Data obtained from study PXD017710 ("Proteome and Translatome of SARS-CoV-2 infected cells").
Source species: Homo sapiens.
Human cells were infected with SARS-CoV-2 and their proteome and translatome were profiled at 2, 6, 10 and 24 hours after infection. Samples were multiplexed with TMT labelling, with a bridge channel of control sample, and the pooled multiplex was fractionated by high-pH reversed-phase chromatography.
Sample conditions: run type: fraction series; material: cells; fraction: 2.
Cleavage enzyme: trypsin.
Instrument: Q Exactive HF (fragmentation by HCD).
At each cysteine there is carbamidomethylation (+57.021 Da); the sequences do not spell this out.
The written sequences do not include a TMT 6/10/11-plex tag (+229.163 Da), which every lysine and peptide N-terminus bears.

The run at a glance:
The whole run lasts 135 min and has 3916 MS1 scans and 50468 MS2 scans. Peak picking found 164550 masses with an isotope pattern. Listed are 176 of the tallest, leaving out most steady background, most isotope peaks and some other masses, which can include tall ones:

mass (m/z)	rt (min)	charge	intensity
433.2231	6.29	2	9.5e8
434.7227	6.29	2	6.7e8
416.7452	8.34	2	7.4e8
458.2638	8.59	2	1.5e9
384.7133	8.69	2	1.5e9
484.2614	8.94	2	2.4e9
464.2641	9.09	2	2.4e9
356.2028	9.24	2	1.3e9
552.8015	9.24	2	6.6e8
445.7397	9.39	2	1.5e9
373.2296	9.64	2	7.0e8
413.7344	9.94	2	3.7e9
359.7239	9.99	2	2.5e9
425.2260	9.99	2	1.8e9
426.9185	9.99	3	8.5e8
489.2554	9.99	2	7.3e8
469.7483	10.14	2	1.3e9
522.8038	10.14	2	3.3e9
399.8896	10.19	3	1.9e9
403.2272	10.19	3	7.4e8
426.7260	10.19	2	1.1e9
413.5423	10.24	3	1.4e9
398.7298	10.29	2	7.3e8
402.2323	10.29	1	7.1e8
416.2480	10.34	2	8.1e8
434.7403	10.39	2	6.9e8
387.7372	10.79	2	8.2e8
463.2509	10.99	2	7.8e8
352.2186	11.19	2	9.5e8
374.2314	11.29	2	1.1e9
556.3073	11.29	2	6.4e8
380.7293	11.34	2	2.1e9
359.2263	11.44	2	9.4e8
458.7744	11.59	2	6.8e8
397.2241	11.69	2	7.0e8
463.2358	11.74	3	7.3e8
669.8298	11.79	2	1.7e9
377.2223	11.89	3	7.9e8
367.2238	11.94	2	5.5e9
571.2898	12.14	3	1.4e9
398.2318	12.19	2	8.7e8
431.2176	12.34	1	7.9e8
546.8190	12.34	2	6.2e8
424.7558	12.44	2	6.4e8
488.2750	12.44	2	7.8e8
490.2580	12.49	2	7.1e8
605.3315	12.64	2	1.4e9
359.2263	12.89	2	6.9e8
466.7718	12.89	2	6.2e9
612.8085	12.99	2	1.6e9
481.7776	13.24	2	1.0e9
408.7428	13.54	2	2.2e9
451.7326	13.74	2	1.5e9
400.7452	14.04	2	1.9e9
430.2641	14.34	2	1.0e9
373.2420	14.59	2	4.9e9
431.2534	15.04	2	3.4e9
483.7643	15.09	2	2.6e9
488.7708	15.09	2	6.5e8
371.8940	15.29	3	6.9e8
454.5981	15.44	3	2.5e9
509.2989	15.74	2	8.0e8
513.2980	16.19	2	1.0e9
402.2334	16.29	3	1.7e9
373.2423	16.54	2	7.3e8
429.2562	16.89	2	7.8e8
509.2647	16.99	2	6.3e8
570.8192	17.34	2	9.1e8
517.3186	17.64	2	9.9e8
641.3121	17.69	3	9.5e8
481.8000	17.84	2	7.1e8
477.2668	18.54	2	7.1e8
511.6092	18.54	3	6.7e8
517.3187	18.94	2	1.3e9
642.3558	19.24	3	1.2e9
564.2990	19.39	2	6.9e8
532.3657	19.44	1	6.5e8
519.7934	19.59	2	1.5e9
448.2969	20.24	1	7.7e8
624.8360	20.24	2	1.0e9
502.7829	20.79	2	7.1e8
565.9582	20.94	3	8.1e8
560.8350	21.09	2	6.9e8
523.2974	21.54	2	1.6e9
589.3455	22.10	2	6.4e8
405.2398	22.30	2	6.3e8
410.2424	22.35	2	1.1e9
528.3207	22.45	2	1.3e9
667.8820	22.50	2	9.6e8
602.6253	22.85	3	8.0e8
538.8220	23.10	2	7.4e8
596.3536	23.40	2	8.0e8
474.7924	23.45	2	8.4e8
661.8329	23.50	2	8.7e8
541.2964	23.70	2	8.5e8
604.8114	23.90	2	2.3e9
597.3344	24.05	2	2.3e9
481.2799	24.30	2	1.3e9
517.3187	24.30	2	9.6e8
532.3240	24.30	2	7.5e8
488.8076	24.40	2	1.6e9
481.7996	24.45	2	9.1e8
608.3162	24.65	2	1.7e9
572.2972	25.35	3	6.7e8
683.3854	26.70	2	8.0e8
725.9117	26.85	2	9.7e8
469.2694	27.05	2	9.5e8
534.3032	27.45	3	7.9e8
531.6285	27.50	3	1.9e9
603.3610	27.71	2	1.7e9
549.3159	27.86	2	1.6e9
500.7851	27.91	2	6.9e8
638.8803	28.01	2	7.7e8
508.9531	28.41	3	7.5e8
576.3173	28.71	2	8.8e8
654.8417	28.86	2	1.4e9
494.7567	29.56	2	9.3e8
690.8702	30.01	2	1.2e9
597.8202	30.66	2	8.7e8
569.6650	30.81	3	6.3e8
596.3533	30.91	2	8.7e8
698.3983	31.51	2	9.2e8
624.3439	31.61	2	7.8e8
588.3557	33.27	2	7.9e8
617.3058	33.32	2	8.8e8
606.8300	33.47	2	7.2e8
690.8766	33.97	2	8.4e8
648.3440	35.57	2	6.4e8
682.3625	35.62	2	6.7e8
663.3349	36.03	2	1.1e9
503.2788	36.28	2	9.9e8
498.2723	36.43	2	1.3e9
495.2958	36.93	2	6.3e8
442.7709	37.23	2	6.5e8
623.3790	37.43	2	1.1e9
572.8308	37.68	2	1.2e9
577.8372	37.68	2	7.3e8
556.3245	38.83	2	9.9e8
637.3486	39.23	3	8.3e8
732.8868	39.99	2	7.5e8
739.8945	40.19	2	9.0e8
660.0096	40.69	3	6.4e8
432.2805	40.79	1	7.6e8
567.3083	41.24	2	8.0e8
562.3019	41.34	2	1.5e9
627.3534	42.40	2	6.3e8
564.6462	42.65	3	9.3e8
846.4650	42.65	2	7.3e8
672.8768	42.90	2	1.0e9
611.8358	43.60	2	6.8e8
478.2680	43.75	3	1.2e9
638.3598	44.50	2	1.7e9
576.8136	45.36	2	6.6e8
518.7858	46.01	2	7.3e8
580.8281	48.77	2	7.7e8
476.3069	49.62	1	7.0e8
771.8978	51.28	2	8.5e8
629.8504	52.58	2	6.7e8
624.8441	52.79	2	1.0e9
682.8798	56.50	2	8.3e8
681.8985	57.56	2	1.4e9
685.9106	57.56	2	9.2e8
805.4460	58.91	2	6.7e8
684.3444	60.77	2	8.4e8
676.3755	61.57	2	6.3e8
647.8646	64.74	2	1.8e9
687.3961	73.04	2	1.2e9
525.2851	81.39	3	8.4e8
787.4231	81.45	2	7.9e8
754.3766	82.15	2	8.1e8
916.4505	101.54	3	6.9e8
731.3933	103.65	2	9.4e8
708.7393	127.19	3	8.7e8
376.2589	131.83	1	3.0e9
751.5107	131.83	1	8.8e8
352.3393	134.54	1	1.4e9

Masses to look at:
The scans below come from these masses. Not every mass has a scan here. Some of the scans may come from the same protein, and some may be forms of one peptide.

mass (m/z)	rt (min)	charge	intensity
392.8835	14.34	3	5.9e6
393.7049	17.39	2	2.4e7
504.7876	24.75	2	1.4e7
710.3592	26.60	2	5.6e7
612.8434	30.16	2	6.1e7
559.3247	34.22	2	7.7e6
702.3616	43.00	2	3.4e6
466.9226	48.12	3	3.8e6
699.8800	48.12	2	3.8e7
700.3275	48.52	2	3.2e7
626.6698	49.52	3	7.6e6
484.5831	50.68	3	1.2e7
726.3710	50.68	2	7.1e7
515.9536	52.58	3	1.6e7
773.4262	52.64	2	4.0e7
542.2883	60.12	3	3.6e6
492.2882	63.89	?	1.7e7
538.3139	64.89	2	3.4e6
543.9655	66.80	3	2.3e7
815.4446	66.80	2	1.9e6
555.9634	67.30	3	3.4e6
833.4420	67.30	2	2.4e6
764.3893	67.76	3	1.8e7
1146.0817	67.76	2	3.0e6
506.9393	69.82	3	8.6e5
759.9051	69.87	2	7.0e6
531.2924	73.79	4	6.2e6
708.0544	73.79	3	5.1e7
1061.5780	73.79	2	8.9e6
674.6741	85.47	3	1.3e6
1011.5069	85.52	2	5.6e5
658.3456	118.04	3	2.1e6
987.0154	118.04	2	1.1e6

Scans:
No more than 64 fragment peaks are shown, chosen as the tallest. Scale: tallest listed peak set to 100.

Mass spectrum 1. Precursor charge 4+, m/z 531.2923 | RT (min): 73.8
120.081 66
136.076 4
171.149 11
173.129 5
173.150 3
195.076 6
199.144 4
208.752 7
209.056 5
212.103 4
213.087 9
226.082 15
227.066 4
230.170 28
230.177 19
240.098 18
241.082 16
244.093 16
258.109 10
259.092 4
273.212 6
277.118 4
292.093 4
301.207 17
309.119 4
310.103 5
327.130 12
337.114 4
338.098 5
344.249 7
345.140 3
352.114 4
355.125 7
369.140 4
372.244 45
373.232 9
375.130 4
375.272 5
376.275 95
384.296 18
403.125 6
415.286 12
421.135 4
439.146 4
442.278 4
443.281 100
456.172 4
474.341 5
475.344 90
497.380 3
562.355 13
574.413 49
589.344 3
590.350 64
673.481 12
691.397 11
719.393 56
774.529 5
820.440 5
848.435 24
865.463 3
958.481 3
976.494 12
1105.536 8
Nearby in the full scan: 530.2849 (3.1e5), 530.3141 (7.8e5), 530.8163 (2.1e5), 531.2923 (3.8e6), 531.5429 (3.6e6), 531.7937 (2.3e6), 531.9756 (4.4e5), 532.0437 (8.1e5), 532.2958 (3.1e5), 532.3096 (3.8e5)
Matches:
#1 AAAFEEQENETVVVK, probability 0.99
From: Talin-1 (TLN1, Q9Y490)
Interpreted peaks: 120.081 (F immonium), 171.149 (int VV-CO), 199.144 (int VV), 226.082 (int EN-H2O), 230.170 (intact tag), 240.098 (int EQ-H2O), 241.082 (int EE-H2O), 244.093 (int EN), 258.109 (int EQ), 259.092 (int EE), 273.212 (a1), 277.118 (int FE), 301.207 (b1), 327.130 (int NET-H2O), 344.249 (a2), 345.140 (int NET), 372.244 (b2), 376.275 (y1), 415.286 (a3), 443.281 (b3), 475.344 (y2), 562.355 (a4), 574.413 (y3), 590.350 (b4), 673.481 (y4), 691.397 (a5), 719.393 (b5), 774.529 (y5), 820.440 (a6), 848.435 (b6), 958.481 (b7-H2O), 976.494 (b7), 1105.536 (b8)

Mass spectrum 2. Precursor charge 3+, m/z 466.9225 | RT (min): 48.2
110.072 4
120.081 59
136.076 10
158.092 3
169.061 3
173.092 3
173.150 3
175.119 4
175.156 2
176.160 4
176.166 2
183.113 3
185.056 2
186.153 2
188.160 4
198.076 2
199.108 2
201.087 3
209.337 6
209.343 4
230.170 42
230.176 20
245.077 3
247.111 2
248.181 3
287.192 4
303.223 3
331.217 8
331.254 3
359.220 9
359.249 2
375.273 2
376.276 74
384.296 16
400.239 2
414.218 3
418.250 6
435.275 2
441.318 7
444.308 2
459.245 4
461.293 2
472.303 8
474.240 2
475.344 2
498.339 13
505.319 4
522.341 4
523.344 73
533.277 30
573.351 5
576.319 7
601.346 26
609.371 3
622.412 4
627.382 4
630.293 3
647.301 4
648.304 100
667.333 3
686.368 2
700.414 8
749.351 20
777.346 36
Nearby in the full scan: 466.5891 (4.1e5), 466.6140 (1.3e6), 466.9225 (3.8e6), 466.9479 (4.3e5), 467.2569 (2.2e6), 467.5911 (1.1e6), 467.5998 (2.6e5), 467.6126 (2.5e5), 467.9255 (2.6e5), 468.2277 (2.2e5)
Matches:
#1 TSDDEVFK, probability 0.99
From: Carboxypeptidase D (CPD, O75976)
Interpreted peaks: 120.081 (F immonium), 230.170 (intact tag), 245.077 (int DE), 303.223 (a1), 331.217 (b1), 359.249 (y1-NH3), 376.276 (y1), 400.239 (b2-H2O), 418.250 (b2), 523.344 (y2), 533.277 (b3), 622.412 (y3), 630.293 (b4-H2O), 648.304 (b4), 749.351 (a5), 777.346 (b5)

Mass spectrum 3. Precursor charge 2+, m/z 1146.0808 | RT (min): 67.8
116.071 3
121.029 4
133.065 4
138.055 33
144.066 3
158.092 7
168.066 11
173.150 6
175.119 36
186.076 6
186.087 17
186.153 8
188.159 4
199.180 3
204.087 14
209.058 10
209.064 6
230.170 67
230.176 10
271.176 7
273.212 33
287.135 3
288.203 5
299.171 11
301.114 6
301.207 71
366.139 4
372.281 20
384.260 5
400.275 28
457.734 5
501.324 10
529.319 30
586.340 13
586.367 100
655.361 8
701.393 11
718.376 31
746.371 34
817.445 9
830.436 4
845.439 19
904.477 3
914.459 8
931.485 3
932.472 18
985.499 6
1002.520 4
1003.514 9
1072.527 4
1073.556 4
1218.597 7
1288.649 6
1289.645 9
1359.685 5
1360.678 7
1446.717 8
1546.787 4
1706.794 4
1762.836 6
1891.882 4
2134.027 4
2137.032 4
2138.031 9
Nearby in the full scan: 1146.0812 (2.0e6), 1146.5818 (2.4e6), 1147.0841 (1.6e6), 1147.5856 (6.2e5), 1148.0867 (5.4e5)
Matches:
#1 AVEGCVSASQAATEDGQLLR, probability 0.99
From: Talin-1 (TLN1, Q9Y490)
Interpreted peaks: 158.092 (y1-NH3), 175.119 (y1), 186.087 (int GQ), 230.170 (intact tag), 271.176 (y2-NH3), 273.212 (a1), 287.135 (int ASQ), 288.203 (y2), 299.171 (int GQL), 301.114 (int DGQ), 301.207 (b1), 372.281 (a2), 384.260 (y3-NH3), 400.275 (b2), 501.324 (a3), 529.319 (b3), 586.340 (b4), 586.367 (y5), 701.393 (y6), 718.376 (a5), 746.371 (b5), 817.445 (a6), 830.436 (y7), 845.439 (b6), 904.477 (a7), 914.459 (b7-H2O), 931.485 (y8), 932.472 (b7), 985.499 (b8-H2O), 1002.520 (y9), 1003.514 (b8), 1072.527 (b9-H2O), 1073.556 (y10), 1218.597 (b10), 1288.649 (y12), 1289.645 (b11), 1359.685 (y13), 1360.678 (b12), 1446.717 (y14), 1891.882 (y18)

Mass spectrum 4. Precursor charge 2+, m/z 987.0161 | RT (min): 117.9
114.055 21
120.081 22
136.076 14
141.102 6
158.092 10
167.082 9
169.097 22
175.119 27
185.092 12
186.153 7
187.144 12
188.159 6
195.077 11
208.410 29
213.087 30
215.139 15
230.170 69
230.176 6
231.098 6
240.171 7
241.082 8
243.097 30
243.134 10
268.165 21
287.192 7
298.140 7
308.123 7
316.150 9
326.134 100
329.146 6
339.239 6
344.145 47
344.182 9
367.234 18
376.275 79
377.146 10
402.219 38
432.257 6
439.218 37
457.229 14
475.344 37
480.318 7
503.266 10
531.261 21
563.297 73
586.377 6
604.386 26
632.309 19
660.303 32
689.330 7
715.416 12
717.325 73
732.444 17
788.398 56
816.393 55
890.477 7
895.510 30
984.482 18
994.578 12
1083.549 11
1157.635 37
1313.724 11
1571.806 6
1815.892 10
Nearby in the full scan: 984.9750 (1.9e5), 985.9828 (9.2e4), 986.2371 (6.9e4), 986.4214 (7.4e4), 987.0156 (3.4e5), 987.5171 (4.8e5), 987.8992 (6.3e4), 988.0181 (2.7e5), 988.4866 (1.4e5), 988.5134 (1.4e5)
Matches:
#1 GDEEGVPAVVIDMSGLR, probability 0.99
From: Plastin-2 (LCP1, P13796)
Interpreted peaks: 158.092 (y1-NH3), 175.119 (y1), 230.170 (intact tag), 268.165 (int VPA), 287.192 (b1), 367.234 (int VPAV), 402.219 (b2), 432.257 (y4), 480.318 (int PAVVI), 503.266 (a3), 531.261 (b3), 563.297 (y5), 632.309 (a4), 660.303 (b4), 689.330 (a5), 717.325 (b5), 788.398 (a6), 816.393 (b6), 890.477 (y8), 984.482 (b8), 1083.549 (b9), 1157.635 (y11), 1313.724 (y13), 1571.806 (y15)

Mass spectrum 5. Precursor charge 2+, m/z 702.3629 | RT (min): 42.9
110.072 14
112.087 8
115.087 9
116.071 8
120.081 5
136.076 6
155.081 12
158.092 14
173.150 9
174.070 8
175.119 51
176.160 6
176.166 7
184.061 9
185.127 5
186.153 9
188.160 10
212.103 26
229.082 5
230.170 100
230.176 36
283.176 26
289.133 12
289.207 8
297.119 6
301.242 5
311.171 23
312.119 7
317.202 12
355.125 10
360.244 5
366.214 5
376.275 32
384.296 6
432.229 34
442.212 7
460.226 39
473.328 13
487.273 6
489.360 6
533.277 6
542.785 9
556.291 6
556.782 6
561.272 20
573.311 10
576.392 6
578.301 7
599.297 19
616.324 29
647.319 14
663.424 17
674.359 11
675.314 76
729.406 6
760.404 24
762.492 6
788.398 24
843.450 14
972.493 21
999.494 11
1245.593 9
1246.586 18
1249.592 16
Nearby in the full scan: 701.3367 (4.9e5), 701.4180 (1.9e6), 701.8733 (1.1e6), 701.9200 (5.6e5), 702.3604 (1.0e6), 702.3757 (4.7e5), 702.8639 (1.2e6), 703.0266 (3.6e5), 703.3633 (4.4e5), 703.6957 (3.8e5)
Matches:
#1 SDENIPGGVMR, probability 0.99
From: Carboxypeptidase D (CPD, O75976)
Interpreted peaks: 112.087 (R-NH3 immonium), 158.092 (y1-NH3), 175.119 (y1), 212.103 (int PGG), 230.170 (intact tag), 289.133 (y2-NH3), 289.207 (a1), 311.171 (int PGGV), 317.202 (b1), 432.229 (b2), 442.212 (int PGGVM), 533.277 (a3), 561.272 (b3), 599.297 (y6-NH3), 616.324 (y6), 647.319 (a4), 675.314 (b4), 729.406 (y7), 760.404 (a5), 788.398 (b5), 843.450 (y8), 972.493 (y9), 999.494 (b8)

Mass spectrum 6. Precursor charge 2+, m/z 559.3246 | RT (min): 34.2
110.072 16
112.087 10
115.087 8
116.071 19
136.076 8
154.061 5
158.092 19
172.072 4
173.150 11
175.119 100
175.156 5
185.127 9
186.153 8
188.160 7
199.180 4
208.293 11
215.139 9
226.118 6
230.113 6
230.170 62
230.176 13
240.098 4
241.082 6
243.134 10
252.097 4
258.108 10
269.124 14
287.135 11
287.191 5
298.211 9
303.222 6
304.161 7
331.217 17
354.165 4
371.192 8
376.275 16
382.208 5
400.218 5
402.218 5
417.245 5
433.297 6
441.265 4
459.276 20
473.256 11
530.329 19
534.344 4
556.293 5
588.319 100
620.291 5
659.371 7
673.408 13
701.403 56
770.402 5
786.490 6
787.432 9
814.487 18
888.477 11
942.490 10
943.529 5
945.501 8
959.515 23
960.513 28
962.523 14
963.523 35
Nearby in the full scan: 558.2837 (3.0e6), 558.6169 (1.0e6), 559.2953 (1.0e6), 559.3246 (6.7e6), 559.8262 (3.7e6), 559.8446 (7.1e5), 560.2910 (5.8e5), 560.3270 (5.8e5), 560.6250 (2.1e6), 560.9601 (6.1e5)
Matches:
#1 TQELLER, probability 0.99
From: Alanine--tRNA ligase, mitochondrial (AARS2, Q5JTZ9)
Interpreted peaks: 112.087 (R-NH3 immonium), 158.092 (y1-NH3), 175.119 (y1), 215.139 (int EL-CO), 230.113 (int QE-CO), 230.170 (intact tag), 240.098 (int QE-H2O), 243.134 (int EL), 258.108 (int QE), 287.135 (y2-NH3), 303.222 (a1), 304.161 (y2), 331.217 (b1), 371.192 (int QEL), 400.218 (y3-NH3), 417.245 (y3), 441.265 (b2-H2O), 459.276 (b2), 530.329 (y4), 588.319 (b3), 659.371 (y5), 673.408 (a4), 701.403 (b4), 770.402 (y6-NH3), 786.490 (a5), 787.432 (y6), 814.487 (b5), 943.529 (b6)

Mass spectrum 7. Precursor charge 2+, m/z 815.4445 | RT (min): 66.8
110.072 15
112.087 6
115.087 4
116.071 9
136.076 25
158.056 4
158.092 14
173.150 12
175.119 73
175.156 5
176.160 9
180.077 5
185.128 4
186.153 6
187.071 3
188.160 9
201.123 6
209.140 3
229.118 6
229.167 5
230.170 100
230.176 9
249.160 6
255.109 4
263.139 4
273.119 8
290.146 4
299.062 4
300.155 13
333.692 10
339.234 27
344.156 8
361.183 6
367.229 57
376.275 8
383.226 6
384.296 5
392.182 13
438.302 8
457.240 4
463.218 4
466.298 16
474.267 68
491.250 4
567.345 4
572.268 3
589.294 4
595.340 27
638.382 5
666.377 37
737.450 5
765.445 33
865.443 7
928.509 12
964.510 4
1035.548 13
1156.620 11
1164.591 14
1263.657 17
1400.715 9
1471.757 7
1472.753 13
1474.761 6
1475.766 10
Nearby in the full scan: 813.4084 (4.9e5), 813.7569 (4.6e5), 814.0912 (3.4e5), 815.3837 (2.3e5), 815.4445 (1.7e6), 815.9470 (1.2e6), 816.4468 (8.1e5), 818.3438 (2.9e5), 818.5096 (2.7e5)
Matches:
#1 HVEAVYIDIADR, probability 0.99
From: Phosphatidylinositol transfer protein alpha isoform (PITPNA, Q00169)
Interpreted peaks: 110.072 (H immonium), 112.087 (R-NH3 immonium), 136.076 (Y immonium), 158.092 (y1-NH3), 175.119 (y1), 185.128 (int IA), 187.071 (int AD), 201.123 (int VE-CO), 229.118 (int VE), 230.170 (intact tag), 263.139 (int VY), 273.119 (y2-NH3), 290.146 (y2), 300.155 (int VEA), 339.234 (a1), 344.156 (y3-NH3), 361.183 (y3), 367.229 (b1), 392.182 (int YID), 438.302 (a2), 457.240 (y4-NH3), 463.218 (int EAVY), 466.298 (b2), 474.267 (y4), 491.250 (int VYID), 567.345 (a3), 572.268 (y5-NH3), 589.294 (y5), 595.340 (b3), 638.382 (a4), 666.377 (b4), 737.450 (a5), 765.445 (b5), 865.443 (y7), 928.509 (b6), 964.510 (y8), 1035.548 (y9), 1156.620 (b8), 1164.591 (y10), 1263.657 (y11)

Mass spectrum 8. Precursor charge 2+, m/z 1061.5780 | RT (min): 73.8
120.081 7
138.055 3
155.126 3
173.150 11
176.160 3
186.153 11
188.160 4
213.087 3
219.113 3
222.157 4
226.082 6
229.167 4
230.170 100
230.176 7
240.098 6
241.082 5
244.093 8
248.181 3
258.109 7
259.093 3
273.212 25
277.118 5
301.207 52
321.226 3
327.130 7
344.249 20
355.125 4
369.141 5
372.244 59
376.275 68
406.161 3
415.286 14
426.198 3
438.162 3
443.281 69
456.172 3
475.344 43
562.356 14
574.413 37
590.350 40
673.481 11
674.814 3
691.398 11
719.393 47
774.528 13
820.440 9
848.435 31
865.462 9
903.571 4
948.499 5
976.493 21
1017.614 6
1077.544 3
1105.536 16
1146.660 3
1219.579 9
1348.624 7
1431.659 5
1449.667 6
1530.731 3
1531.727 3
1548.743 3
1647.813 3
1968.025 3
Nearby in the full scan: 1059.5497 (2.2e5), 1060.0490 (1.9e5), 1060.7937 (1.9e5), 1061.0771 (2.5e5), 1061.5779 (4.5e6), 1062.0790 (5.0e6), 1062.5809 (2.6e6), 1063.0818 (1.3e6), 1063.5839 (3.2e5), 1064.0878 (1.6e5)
Same neutral mass as scan 1, at another charge and at about the same time. The peaks in common include scan 1's b6, b7, b8, y1, y2, y3, y4 and y5.
Matches:
#1 AAAFEEQENETVVVK, probability 0.99
From: Talin-1 (TLN1, Q9Y490)
Interpreted peaks: 120.081 (F immonium), 219.113 (int AF), 226.082 (int EN-H2O), 230.170 (intact tag), 240.098 (int EQ-H2O), 241.082 (int EE-H2O), 244.093 (int EN), 258.109 (int EQ), 259.093 (int EE), 273.212 (a1), 277.118 (int FE), 301.207 (b1), 344.249 (a2), 372.244 (b2), 376.275 (y1), 406.161 (int FEE), 415.286 (a3), 443.281 (b3), 475.344 (y2), 562.356 (a4), 574.413 (y3), 590.350 (b4), 673.481 (y4), 691.398 (a5), 719.393 (b5), 774.528 (y5), 820.440 (a6), 848.435 (b6), 903.571 (y6), 948.499 (a7), 976.493 (b7), 1017.614 (y7), 1077.544 (a8), 1105.536 (b8), 1146.660 (y8), 1219.579 (b9), 1348.624 (b10), 1431.659 (b11-H2O), 1449.667 (b11), 1530.731 (b12-H2O), 1531.727 (b12-H2O isotope), 1548.743 (b12), 1647.813 (b13)

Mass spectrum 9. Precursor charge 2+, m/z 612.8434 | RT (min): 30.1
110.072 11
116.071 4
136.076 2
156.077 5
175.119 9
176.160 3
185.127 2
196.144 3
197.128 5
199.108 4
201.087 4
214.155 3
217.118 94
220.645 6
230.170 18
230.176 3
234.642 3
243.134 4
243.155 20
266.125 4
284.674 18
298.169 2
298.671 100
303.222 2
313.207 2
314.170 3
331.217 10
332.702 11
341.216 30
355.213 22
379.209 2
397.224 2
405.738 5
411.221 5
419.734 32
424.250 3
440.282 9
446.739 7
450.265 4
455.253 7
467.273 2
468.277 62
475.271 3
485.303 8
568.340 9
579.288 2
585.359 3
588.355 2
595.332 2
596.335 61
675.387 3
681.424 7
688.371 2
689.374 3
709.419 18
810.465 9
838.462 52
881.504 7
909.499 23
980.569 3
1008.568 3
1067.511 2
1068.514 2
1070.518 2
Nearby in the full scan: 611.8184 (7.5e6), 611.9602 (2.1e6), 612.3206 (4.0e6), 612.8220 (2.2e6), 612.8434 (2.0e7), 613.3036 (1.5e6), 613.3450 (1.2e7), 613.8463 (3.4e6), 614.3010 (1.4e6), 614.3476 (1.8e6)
Matches:
#1 THQIEAVPT, probability 0.99
From: Sterol carrier protein 2 (SCP2, P22307)
Interpreted peaks: 110.072 (H immonium), 197.128 (int VP), 199.108 (y2-H2O), 201.087 (int EA), 217.118 (y2), 230.170 (intact tag), 243.134 (int IE), 266.125 (int HQ), 303.222 (a1), 314.170 (int IEA), 331.217 (b1), 355.213 (b4(2+)), 379.209 (int HQI), 411.221 (b5-NH3(2+)), 419.734 (b5(2+)), 440.282 (a2), 446.739 (b6-NH3(2+)), 450.265 (b2-H2O), 455.253 (b6(2+)), 468.277 (b2), 568.340 (a3), 596.335 (b3), 681.424 (a4), 709.419 (b4), 810.465 (a5), 838.462 (b5), 881.504 (a6), 909.499 (b6), 980.569 (a7), 1008.568 (b7)

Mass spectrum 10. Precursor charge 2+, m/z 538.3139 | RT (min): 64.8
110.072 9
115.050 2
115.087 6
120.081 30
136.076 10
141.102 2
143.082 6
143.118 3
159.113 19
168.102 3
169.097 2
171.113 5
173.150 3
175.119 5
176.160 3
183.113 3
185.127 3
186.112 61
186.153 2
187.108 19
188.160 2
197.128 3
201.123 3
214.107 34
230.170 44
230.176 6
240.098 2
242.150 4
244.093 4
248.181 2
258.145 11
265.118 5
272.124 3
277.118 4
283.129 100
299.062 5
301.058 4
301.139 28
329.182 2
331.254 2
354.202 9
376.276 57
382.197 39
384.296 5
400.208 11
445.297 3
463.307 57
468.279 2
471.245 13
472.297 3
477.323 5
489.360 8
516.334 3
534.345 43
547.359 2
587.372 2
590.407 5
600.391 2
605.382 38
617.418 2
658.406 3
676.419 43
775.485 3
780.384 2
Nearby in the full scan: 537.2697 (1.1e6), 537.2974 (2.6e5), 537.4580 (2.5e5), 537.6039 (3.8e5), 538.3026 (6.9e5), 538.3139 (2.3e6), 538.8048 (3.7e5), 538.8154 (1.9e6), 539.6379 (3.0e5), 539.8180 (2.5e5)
Matches: not identified

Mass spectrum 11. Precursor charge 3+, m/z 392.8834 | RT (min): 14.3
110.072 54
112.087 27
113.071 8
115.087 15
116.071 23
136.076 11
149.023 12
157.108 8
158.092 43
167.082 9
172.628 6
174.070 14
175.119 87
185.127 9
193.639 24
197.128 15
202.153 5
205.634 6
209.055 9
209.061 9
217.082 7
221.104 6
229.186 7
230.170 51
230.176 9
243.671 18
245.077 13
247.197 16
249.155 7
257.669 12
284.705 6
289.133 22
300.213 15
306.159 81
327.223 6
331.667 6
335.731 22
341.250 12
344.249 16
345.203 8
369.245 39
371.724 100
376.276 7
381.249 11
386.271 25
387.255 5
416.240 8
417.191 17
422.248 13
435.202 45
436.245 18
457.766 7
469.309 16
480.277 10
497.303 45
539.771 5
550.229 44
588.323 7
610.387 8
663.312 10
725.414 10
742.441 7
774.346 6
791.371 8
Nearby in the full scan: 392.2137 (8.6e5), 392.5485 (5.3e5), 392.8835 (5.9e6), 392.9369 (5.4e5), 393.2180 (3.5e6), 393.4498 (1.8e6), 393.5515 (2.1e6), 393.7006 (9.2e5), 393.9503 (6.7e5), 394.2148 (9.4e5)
Matches:
#1 RQLDEMR, probability 0.99
From: Phosphatidylinositol transfer protein alpha isoform (PITPNA, Q00169)
Interpreted peaks: 112.087 (R-NH3 immonium), 157.108 (y1-H2O), 158.092 (y1-NH3), 175.119 (y1), 193.639 (b1(2+)), 217.082 (int DE-CO), 230.170 (intact tag), 245.077 (int DE), 249.155 (b2-NH3(2+)), 257.669 (b2(2+)), 289.133 (y2-NH3), 306.159 (y2), 371.724 (b4(2+)), 386.271 (b1), 417.191 (y3-H2O), 435.202 (y3), 436.245 (b5(2+)), 497.303 (b2-NH3), 550.229 (y4), 610.387 (b3-NH3), 663.312 (y5), 725.414 (b4-NH3), 742.441 (b4), 774.346 (y6-NH3), 791.371 (y6)

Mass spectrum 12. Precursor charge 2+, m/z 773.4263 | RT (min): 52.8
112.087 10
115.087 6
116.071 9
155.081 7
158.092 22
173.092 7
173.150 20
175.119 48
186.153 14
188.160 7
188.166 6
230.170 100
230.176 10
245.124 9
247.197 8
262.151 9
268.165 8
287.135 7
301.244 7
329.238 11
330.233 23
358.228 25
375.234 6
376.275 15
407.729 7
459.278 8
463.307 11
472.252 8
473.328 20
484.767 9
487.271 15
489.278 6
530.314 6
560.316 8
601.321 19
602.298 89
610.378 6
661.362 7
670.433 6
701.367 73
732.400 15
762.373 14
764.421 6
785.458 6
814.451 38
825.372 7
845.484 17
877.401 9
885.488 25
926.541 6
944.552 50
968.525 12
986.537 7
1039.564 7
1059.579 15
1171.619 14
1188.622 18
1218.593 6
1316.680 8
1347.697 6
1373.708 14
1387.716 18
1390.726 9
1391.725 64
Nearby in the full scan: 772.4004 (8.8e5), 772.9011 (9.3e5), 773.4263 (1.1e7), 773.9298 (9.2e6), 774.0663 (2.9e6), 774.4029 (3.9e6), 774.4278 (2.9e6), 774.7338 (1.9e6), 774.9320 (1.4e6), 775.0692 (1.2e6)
Matches:
#1 QEDVIATANLSR, probability 0.99
From: Talin-1 (TLN1, Q9Y490) (or a close relative)
Interpreted peaks: 112.087 (R-NH3 immonium), 155.081 (int AT-H2O), 158.092 (y1-NH3), 173.092 (int AT), 175.119 (y1), 230.170 (intact tag), 245.124 (y2-NH3), 262.151 (y2), 287.135 (int TAN), 330.233 (a1), 358.228 (b1), 375.234 (y3), 459.278 (a2), 472.252 (y4-NH3), 487.271 (b2), 489.278 (y4), 560.316 (y5), 602.298 (b3), 661.362 (y6), 701.367 (b4), 732.400 (y7), 764.421 (p-H2O(2+)), 814.451 (b5), 845.484 (y8), 885.488 (b6), 926.541 (y9-H2O), 944.552 (y9), 968.525 (b7-H2O), 986.537 (b7), 1039.564 (b8-H2O), 1059.579 (y10), 1171.619 (b9), 1188.622 (y11)

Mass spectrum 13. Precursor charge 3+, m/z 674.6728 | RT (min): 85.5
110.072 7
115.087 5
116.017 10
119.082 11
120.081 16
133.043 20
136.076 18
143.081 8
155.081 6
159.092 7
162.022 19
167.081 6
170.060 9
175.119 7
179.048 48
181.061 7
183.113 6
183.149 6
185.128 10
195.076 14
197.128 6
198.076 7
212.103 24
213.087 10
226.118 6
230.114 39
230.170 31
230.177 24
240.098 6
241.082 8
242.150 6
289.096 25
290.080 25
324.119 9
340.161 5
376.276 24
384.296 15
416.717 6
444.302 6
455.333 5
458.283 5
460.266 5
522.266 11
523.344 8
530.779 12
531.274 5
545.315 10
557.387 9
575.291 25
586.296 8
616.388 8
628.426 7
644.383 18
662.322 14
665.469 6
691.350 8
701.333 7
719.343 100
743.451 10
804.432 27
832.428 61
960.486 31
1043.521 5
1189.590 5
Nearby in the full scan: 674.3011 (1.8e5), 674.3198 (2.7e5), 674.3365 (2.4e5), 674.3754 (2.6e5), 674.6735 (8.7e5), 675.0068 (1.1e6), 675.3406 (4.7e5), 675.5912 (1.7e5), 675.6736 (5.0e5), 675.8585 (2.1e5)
Matches:
#1 TEDSGLQTQVIAAATQC, probability 0.99
From: Talin-1 (TLN1, Q9Y490)
Interpreted peaks: 133.043 (C(cam) immonium), 179.048 (y1), 230.170 (intact tag), 289.096 (y2-H2O), 290.080 (y2-NH3), 460.266 (b2), 575.291 (b3), 662.322 (b4), 691.350 (a5), 701.333 (b5-H2O), 719.343 (b5), 804.432 (a6), 832.428 (b6), 960.486 (b7), 1043.521 (b8-H2O), 1189.590 (b9)

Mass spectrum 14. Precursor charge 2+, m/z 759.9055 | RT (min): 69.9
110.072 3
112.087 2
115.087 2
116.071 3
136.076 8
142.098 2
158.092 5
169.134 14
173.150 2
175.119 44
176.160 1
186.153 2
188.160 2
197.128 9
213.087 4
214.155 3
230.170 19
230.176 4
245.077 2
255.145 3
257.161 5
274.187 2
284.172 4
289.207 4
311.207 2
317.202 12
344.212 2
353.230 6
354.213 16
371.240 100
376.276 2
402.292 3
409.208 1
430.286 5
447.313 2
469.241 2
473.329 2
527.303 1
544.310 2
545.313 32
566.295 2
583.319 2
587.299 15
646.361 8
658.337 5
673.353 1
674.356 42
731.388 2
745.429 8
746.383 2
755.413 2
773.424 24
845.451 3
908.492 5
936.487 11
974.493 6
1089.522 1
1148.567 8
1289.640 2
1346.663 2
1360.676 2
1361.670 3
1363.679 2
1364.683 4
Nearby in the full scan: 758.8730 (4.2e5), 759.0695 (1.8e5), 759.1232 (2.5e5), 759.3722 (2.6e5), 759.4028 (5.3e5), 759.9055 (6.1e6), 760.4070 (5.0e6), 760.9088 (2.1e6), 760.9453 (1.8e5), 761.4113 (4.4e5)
Matches:
#1 SLDEVYPDPVR, probability 0.99
From: Alanine--tRNA ligase, mitochondrial (AARS2, Q5JTZ9)
Interpreted peaks: 112.087 (R-NH3 immonium), 136.076 (Y immonium), 158.092 (y1-NH3), 169.134 (int PV-CO), 175.119 (y1), 197.128 (int PV), 213.087 (int PD), 230.170 (intact tag), 245.077 (int DE), 257.161 (y2-NH3), 274.187 (y2), 289.207 (a1), 317.202 (b1), 353.230 (y3-H2O), 354.213 (y3-NH3), 371.240 (y3), 402.292 (a2), 409.208 (int PDPV), 430.286 (b2), 469.241 (y4-NH3), 527.303 (b3-H2O), 545.313 (b3), 566.295 (y5-NH3), 583.319 (y5), 646.361 (a4), 674.356 (b4), 745.429 (a5), 746.383 (y6), 755.413 (b5-H2O), 773.424 (b5), 845.451 (y7), 908.492 (a6), 936.487 (b6), 974.493 (y8), 1089.522 (y9), 1148.567 (b8)

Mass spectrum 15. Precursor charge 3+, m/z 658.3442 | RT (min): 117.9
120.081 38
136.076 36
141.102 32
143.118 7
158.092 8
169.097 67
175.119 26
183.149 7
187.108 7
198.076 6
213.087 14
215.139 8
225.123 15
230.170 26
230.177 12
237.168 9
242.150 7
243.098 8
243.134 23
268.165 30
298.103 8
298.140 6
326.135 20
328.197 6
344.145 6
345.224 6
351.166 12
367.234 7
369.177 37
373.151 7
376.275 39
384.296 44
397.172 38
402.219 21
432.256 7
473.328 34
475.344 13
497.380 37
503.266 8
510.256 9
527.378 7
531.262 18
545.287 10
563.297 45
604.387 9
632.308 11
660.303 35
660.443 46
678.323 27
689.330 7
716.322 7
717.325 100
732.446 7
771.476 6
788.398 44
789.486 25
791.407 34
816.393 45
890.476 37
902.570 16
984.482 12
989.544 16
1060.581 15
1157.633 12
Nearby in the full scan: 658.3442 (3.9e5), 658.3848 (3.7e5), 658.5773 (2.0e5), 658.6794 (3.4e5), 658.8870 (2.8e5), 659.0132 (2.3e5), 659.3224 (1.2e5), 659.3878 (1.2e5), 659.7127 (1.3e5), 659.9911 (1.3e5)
Same neutral mass as scan 4, at another charge and at about the same time. Recurring here: scan 4's b5, b6, b8, y1, y4, y5, y8 and y11.
Matches:
#1 GDEEGVPAVVIDMSGLR, probability 0.99
From: Plastin-2 (LCP1, P13796)
Interpreted peaks: 158.092 (y1-NH3), 175.119 (y1), 230.170 (intact tag), 268.165 (int VPA), 328.197 (y3-NH3), 345.224 (y3), 367.234 (int VPAV), 402.219 (b2), 432.256 (y4), 503.266 (a3), 531.262 (b3), 545.287 (y5-H2O), 563.297 (y5), 632.308 (a4), 660.303 (b4), 678.323 (y6), 689.330 (a5), 717.325 (b5), 788.398 (a6), 791.407 (y7), 816.393 (b6), 890.476 (y8), 984.482 (b8), 989.544 (y9), 1060.581 (y10), 1157.633 (y11)

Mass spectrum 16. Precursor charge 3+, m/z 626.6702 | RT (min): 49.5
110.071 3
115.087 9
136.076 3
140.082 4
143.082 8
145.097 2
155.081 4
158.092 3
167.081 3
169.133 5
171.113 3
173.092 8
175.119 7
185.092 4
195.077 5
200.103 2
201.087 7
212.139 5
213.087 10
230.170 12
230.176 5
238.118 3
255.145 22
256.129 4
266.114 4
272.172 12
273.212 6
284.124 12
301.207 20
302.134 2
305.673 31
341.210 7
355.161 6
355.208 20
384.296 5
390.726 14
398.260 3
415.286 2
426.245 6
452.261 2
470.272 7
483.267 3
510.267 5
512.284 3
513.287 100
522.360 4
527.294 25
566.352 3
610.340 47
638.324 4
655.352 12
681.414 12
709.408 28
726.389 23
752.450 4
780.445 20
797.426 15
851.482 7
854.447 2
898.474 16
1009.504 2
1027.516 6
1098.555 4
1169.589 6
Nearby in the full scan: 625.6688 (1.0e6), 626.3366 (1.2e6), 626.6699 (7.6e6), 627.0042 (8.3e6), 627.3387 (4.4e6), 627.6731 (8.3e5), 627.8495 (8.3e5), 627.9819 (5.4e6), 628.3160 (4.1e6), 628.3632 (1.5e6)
Matches:
#1 APDPVAAETAAQGPTPR, probability 0.99
From: Acyl-CoA (8-3)-desaturase (FADS1, O60427)
Interpreted peaks: 115.087 (int AA-CO), 143.082 (int AA), 145.097 (int TA-CO), 155.081 (int GP), 158.092 (y1-NH3), 171.113 (int VA), 173.092 (int TA), 175.119 (y1), 185.092 (int PD-CO), 200.103 (int AQ), 201.087 (int AE), 213.087 (int PD), 230.170 (intact tag), 238.118 (int GPT-H2O), 255.145 (y2-NH3), 256.129 (int GPT), 272.172 (y2), 273.212 (a1), 284.124 (int AET-H2O), 301.207 (b1), 302.134 (int AET), 355.208 (y3-H2O), 398.260 (b2), 452.261 (y4-H2O), 470.272 (y4), 510.267 (y5-NH3), 513.287 (b3), 527.294 (y5), 610.340 (b4), 638.324 (y6-NH3), 655.352 (y6), 681.414 (a5), 709.408 (b5), 726.389 (y7), 752.450 (a6), 780.445 (b6), 797.426 (y8), 851.482 (b7), 898.474 (y9), 1009.504 (y10-H2O), 1027.516 (y10), 1098.555 (y11), 1169.589 (y12)

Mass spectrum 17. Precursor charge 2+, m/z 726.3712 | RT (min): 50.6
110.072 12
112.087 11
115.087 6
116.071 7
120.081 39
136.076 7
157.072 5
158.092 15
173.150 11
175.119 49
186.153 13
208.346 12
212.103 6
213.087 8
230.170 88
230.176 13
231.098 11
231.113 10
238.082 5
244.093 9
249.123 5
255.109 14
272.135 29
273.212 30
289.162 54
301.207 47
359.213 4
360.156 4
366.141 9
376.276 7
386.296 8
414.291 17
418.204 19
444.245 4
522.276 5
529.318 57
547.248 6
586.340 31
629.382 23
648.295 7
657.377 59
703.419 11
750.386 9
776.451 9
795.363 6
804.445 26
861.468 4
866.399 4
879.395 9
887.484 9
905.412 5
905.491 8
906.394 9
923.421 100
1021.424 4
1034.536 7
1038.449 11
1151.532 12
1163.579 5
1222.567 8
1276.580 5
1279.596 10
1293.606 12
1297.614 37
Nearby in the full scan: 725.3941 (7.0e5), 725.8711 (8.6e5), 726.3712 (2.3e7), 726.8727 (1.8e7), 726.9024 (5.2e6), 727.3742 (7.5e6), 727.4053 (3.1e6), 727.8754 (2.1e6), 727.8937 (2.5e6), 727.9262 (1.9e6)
Matches:
#1 ALDGAFTEENR, probability 0.99
From: Talin-1 (TLN1, Q9Y490)
Interpreted peaks: 112.087 (R-NH3 immonium), 120.081 (F immonium), 158.092 (y1-NH3), 175.119 (y1), 213.087 (int TE-H2O), 230.170 (intact tag), 231.098 (int TE), 231.113 (int FT-H2O), 244.093 (int EN), 249.123 (int FT), 272.135 (y2-NH3), 273.212 (a1), 289.162 (y2), 301.207 (b1), 386.296 (a2), 414.291 (b2), 418.204 (y3), 529.318 (b3), 547.248 (y4), 586.340 (b4), 629.382 (a5), 648.295 (y5), 657.377 (b5), 776.451 (a6), 795.363 (y6), 804.445 (b6), 866.399 (y7), 887.484 (b7-H2O), 905.412 (y8-H2O), 905.491 (b7), 906.394 (y8-NH3), 923.421 (y8), 1021.424 (y9-NH3), 1034.536 (b8), 1038.449 (y9), 1151.532 (y10), 1163.579 (b9)

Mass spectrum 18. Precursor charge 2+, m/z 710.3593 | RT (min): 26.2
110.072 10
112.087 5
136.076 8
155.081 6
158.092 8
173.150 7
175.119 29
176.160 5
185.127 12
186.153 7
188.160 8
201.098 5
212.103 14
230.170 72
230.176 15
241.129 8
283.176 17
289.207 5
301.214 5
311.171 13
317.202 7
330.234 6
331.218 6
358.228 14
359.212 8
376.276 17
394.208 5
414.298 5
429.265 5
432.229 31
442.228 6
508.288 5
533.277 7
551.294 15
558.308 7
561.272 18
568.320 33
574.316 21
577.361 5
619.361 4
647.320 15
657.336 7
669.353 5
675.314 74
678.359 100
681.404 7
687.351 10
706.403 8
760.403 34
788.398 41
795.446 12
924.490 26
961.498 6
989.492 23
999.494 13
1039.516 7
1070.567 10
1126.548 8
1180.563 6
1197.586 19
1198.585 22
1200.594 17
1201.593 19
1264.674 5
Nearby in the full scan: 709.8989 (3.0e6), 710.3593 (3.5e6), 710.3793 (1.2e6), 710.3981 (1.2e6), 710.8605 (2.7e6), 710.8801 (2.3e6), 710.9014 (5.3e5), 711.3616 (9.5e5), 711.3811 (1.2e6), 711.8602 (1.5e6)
Compared with scan 5, this peptide measures about 15.99 Da heavier. The peaks in common include scan 5's b1, b2, b3, b4, b5, b8 and y1.
Matches:
#1 SDENIPGGVM(ox)R, probability 0.99
From: Carboxypeptidase D (CPD, O75976)
Interpreted peaks: 112.087 (R-NH3 immonium), 158.092 (y1-NH3), 175.119 (y1), 212.103 (int PGG), 230.170 (intact tag), 289.207 (a1), 311.171 (int PGGV), 317.202 (b1), 432.229 (b2), 533.277 (a3), 561.272 (b3), 568.320 (y6-CH4SO), 647.320 (a4), 675.314 (b4), 678.359 (p-CH4SO(2+)), 681.404 (y7-CH4SO), 760.403 (a5), 788.398 (b5), 795.446 (y8-CH4SO), 924.490 (y9-CH4SO), 999.494 (b8), 1039.516 (y10-CH4SO)

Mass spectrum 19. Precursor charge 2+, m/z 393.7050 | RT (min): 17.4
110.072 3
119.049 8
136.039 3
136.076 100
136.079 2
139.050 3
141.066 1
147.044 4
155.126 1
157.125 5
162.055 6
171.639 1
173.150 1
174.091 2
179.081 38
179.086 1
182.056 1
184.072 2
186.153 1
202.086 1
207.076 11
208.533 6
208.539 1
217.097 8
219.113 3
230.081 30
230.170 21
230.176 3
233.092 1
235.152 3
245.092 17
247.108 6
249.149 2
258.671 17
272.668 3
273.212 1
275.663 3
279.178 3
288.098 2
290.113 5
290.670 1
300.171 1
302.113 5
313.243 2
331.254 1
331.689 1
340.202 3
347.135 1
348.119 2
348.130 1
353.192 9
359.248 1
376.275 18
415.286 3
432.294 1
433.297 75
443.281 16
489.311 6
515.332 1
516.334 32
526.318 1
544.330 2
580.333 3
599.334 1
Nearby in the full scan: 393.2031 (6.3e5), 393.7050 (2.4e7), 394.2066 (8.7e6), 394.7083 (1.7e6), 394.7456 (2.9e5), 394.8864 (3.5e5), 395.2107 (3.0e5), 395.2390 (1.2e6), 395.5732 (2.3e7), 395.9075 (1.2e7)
Matches: no confident match

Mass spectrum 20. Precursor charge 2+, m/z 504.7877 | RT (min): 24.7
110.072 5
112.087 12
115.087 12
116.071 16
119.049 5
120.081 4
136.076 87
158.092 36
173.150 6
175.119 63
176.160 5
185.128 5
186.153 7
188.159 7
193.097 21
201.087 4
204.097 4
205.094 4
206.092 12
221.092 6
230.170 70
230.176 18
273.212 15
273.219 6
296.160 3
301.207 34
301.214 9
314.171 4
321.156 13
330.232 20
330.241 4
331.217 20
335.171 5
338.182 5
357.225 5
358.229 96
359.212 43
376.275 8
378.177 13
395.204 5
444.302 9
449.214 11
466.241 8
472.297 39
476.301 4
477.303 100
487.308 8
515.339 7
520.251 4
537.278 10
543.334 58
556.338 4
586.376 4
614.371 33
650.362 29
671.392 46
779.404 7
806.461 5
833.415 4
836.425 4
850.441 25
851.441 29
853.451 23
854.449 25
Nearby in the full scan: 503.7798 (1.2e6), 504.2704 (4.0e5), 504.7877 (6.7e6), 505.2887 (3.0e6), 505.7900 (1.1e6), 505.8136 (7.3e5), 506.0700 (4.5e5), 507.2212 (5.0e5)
Matches:
#1 ELAAGYR, probability 0.99
From: Carboxypeptidase D (CPD, O75976)
Interpreted peaks: 112.087 (R-NH3 immonium), 136.076 (Y immonium), 158.092 (y1-NH3), 175.119 (y1), 185.128 (int LA), 193.097 (int GY-CO), 221.092 (int GY), 230.170 (intact tag), 321.156 (y2-NH3), 331.217 (a1), 338.182 (y2), 359.212 (b1), 378.177 (y3-NH3), 395.204 (y3), 444.302 (a2), 449.214 (y4-NH3), 466.241 (y4), 472.297 (b2), 515.339 (a3), 520.251 (y5-NH3), 537.278 (y5), 543.334 (b3), 586.376 (a4), 614.371 (b4), 650.362 (y6), 671.392 (b5)

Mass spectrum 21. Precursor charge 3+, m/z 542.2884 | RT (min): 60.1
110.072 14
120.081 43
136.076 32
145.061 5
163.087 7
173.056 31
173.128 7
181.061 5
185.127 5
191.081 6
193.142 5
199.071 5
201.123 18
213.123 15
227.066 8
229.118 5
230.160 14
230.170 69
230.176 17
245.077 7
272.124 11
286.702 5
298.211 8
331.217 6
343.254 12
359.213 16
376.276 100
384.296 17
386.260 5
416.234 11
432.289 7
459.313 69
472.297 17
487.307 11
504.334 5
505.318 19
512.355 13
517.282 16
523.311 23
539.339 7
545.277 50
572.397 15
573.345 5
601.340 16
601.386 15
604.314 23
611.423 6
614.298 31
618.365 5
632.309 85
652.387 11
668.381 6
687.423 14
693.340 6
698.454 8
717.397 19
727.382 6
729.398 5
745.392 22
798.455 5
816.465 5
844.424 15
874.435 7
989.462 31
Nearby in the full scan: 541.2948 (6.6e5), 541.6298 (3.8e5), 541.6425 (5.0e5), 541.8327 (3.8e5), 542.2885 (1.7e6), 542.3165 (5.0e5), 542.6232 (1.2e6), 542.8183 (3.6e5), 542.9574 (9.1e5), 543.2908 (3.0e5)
Matches:
#1 EGESLEDLM(ox)K, probability 0.99
From: Plastin-2 (LCP1, P13796)
Interpreted peaks: 230.170 (intact tag), 331.217 (a1), 359.213 (b1), 376.276 (y1), 416.234 (b2), 459.313 (y2-CH4SO), 517.282 (a3), 523.311 (y2), 545.277 (b3), 572.397 (y3-CH4SO), 604.314 (a4), 614.298 (b4-H2O), 632.309 (b4), 687.423 (y4-CH4SO), 717.397 (a5), 727.382 (b5-H2O), 745.392 (b5), 816.465 (y5-CH4SO), 874.435 (b6), 989.462 (b7)

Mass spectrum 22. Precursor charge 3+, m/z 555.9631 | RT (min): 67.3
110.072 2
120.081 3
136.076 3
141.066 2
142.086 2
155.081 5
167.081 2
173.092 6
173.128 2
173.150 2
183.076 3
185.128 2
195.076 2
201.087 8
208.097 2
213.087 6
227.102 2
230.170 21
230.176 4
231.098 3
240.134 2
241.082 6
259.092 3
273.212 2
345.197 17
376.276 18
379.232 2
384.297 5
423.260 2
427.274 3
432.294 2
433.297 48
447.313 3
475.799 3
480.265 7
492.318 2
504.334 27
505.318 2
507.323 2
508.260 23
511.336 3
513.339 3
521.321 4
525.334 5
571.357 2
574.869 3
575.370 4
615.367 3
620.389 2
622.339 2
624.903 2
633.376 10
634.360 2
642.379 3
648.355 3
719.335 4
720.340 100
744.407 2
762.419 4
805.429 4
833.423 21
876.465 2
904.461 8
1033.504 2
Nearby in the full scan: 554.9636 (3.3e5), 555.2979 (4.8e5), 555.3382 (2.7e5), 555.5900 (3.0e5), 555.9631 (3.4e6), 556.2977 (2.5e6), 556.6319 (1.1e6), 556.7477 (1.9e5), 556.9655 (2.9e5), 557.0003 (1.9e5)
Matches:
#1 DYPDLAEEAGK, probability 0.99
From: Sterol carrier protein 2 (SCP2, P22307)
Interpreted peaks: 136.076 (Y immonium), 173.092 (int AE-CO), 183.076 (int AE-H2O), 185.128 (int LA), 201.087 (int AE), 213.087 (int PD), 230.170 (intact tag), 231.098 (int EE-CO), 241.082 (int EE-H2O), 259.092 (int EE), 345.197 (b1), 376.276 (y1), 433.297 (y2), 480.265 (a2), 504.334 (y3), 508.260 (b2), 615.367 (y4-H2O), 633.376 (y4), 720.340 (b4), 744.407 (y5-H2O), 762.419 (y5), 805.429 (a5), 833.423 (b5), 876.465 (a6), 904.461 (b6), 1033.504 (b7)

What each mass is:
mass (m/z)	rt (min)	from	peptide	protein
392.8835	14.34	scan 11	RQLDEMR	PITPNA
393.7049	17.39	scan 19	no label	-
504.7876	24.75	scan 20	ELAAGYR	CPD
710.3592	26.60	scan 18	SDENIPGGVM(ox)R	CPD
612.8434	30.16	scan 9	THQIEAVPT	SCP2
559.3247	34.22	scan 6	TQELLER	AARS2
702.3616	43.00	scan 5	SDENIPGGVMR	CPD
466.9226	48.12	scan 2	TSDDEVFK	CPD
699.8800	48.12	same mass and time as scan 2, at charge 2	TSDDEVFK	CPD
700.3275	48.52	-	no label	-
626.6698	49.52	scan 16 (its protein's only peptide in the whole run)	APDPVAAETAAQGPTPR	FADS1 (rests on one peptide)
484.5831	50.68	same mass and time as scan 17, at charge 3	ALDGAFTEENR	TLN1
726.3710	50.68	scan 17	ALDGAFTEENR	TLN1
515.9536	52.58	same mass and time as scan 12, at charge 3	QEDVIATANLSR	TLN1 (or a close relative)
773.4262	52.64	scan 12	QEDVIATANLSR	TLN1 (or a close relative)
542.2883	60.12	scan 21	EGESLEDLM(ox)K	LCP1
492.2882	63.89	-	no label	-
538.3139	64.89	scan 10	no label	-
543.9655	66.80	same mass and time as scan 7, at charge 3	HVEAVYIDIADR	PITPNA
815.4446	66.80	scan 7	HVEAVYIDIADR	PITPNA
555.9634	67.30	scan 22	DYPDLAEEAGK	SCP2
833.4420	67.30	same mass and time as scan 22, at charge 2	DYPDLAEEAGK	SCP2
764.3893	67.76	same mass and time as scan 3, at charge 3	AVEGCVSASQAATEDGQLLR	TLN1
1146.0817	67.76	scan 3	AVEGCVSASQAATEDGQLLR	TLN1
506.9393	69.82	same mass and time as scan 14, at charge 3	SLDEVYPDPVR	AARS2
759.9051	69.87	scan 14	SLDEVYPDPVR	AARS2
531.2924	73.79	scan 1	AAAFEEQENETVVVK	TLN1
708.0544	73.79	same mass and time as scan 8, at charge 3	AAAFEEQENETVVVK	TLN1
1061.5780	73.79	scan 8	AAAFEEQENETVVVK	TLN1
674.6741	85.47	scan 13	TEDSGLQTQVIAAATQC	TLN1
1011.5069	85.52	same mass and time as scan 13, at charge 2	TEDSGLQTQVIAAATQC	TLN1
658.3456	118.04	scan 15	GDEEGVPAVVIDMSGLR	LCP1
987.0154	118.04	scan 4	GDEEGVPAVVIDMSGLR	LCP1

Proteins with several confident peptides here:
- Scans 1, 3, 8, 12, 13 and 17: 5 peptides of Talin-1 (TLN1, Q9Y490). These scans cover residues 693-709, 746-765, 1545-1555, 2198-2209 and 2477-2491 of its 2541 residues. 1 of the peptides could also come from a close relative.
- Scans 2, 5, 18 and 20: 3 peptides of Carboxypeptidase D (CPD, O75976). These scans cover residues 155-161, 282-289 and 1144-1154 of its 1380 residues.
- Scans 4, 15 and 21: 2 peptides of Plastin-2 (LCP1, P13796). These scans cover residues 254-263 and 310-326 of its 627 residues.
- Scans 6 and 14: 2 peptides of Alanine--tRNA ligase, mitochondrial (AARS2, Q5JTZ9). These scans cover residues 712-722 and 871-877 of its 985 residues.
- Scans 7 and 11: 2 peptides of Phosphatidylinositol transfer protein alpha isoform (PITPNA, Q00169). These scans cover residues 135-146 and 252-258 of its 270 residues.
- Scans 9 and 22: 2 peptides of Sterol carrier protein 2 (SCP2, P22307). These scans cover residues 34-44 and 416-424 of its 547 residues.